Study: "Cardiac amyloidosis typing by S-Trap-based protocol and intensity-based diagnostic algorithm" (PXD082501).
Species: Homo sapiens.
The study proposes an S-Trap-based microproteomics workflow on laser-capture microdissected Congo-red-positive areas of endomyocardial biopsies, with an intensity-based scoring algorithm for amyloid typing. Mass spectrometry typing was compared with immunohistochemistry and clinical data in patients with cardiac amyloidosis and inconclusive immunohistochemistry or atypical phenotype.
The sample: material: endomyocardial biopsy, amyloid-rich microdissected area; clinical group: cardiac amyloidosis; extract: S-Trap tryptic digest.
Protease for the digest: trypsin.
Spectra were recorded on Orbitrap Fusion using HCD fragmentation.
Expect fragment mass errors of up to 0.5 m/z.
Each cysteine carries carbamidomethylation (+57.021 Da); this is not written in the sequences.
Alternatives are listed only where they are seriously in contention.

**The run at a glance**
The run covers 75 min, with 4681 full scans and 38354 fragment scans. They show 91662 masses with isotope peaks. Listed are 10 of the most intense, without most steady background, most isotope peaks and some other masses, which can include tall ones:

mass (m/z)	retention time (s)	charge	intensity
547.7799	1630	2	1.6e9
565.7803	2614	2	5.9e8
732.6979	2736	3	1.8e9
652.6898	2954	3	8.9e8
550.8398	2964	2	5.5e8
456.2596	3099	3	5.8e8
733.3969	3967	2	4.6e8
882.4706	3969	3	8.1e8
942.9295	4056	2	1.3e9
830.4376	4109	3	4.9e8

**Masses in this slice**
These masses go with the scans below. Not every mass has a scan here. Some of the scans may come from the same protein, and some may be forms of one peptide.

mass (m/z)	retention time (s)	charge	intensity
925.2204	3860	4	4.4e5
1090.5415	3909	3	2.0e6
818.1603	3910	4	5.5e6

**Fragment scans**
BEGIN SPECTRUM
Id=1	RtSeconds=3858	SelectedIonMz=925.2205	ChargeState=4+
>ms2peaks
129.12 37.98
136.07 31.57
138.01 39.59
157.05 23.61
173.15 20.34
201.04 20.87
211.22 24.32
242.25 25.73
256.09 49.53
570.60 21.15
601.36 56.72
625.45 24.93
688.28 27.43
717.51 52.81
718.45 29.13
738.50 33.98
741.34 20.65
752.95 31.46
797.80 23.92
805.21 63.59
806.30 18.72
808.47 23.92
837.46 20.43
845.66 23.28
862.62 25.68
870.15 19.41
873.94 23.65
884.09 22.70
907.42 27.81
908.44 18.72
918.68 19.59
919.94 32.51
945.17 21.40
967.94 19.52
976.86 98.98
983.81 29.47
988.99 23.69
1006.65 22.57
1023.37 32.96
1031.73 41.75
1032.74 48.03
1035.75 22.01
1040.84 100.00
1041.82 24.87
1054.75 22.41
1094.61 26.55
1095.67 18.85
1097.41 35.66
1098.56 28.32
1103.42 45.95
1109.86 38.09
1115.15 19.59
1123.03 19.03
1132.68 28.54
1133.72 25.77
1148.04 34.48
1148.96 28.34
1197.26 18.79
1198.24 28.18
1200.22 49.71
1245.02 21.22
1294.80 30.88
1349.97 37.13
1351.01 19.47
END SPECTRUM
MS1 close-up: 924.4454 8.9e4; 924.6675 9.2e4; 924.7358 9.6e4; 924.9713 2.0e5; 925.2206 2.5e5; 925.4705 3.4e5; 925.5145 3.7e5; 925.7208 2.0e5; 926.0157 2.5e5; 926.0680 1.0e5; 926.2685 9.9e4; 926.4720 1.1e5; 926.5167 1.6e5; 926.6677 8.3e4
Fragment annotation:
808.47,y7
805.21,y14++
919.94,y16++
976.86,y17++
1040.84,y18++
1097.41,y19++
1132.68,y20++
1197.26,y21++
1349.97,y24++
988.99,y26+++
1115.15,y29+++
1148.04,y30+++
1200.22,y32+++
157.05,b2
256.09,b3
717.51,b13++
752.95,b14++
1109.86,b20++
129.12,a2 or y1-H2O
136.07,immonium Y
Proposed peptide: VGVVQYSHEGTFEAIQLDDERIDSLSSFKEAVK isolated at M+1 [very likely, 90%]
Protein: Collagen alpha-2(VI) chain (COL6A2, P12110)

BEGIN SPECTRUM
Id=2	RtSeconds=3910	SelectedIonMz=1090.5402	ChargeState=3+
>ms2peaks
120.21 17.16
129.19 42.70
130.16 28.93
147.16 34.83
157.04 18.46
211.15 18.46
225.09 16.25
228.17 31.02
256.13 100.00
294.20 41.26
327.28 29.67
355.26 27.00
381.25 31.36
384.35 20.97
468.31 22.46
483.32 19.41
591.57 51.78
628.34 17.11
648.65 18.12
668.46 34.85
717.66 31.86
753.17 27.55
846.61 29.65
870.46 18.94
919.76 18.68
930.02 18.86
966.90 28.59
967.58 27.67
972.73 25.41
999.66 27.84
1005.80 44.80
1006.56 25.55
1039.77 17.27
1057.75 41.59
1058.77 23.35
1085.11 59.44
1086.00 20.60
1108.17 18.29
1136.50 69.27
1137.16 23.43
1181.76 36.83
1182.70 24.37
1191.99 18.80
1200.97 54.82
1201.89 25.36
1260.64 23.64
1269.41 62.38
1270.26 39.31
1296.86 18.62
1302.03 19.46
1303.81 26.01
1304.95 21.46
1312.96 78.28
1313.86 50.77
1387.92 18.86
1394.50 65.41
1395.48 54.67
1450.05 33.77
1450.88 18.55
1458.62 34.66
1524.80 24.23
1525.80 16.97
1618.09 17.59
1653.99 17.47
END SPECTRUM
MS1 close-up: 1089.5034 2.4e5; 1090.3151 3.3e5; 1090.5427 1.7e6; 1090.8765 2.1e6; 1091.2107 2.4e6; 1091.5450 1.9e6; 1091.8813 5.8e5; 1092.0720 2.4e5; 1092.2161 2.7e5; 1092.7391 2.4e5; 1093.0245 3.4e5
Fragment annotation:
147.16,y1
294.20,y2
381.25,y3
468.31,y4
668.46,y6
1181.76,y10
591.57,y10++
1296.86,y11
1524.80,y13
1136.50,y20++
1200.97,y21++
1269.41,y22++
846.61,y22+++
1312.96,y23++
1394.50,y24++
1458.62,y25++
972.73,y25+++
1005.80,y26+++
157.04,b2
256.13,b3
355.26,b4
483.32,b5
870.46,b8
717.66,b13++
753.17,b14++
1302.03,b23++
1303.81,y23-H2O++
628.34,b6-H2O
228.17,a3
327.28,a4
129.19,a2 or y1-H2O
930.02,b17++ or y24+++
999.66,b9 or y26-H2O+++
120.21,immonium F
1182.70,y10 M+1
1525.80,y13 M+1
Proposed peptide: VGVVQYSHEGTFEAIQLDDERIDSLSSFK [near certain, 99%]
Protein: Collagen alpha-2(VI) chain (COL6A2, P12110)

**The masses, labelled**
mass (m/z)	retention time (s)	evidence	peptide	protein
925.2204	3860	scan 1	VGVVQYSHEGTFEAIQLDDERIDSLSSFKEAVK isolated at M+1	COL6A2
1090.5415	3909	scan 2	VGVVQYSHEGTFEAIQLDDERIDSLSSFK	COL6A2
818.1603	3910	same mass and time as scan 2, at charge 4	VGVVQYSHEGTFEAIQLDDERIDSLSSFK	COL6A2

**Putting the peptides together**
- Scans 1 and 2: 2 peptides of Collagen alpha-2(VI) chain (COL6A2, P12110). These scans cover residues 660-692 of its 1019 residues.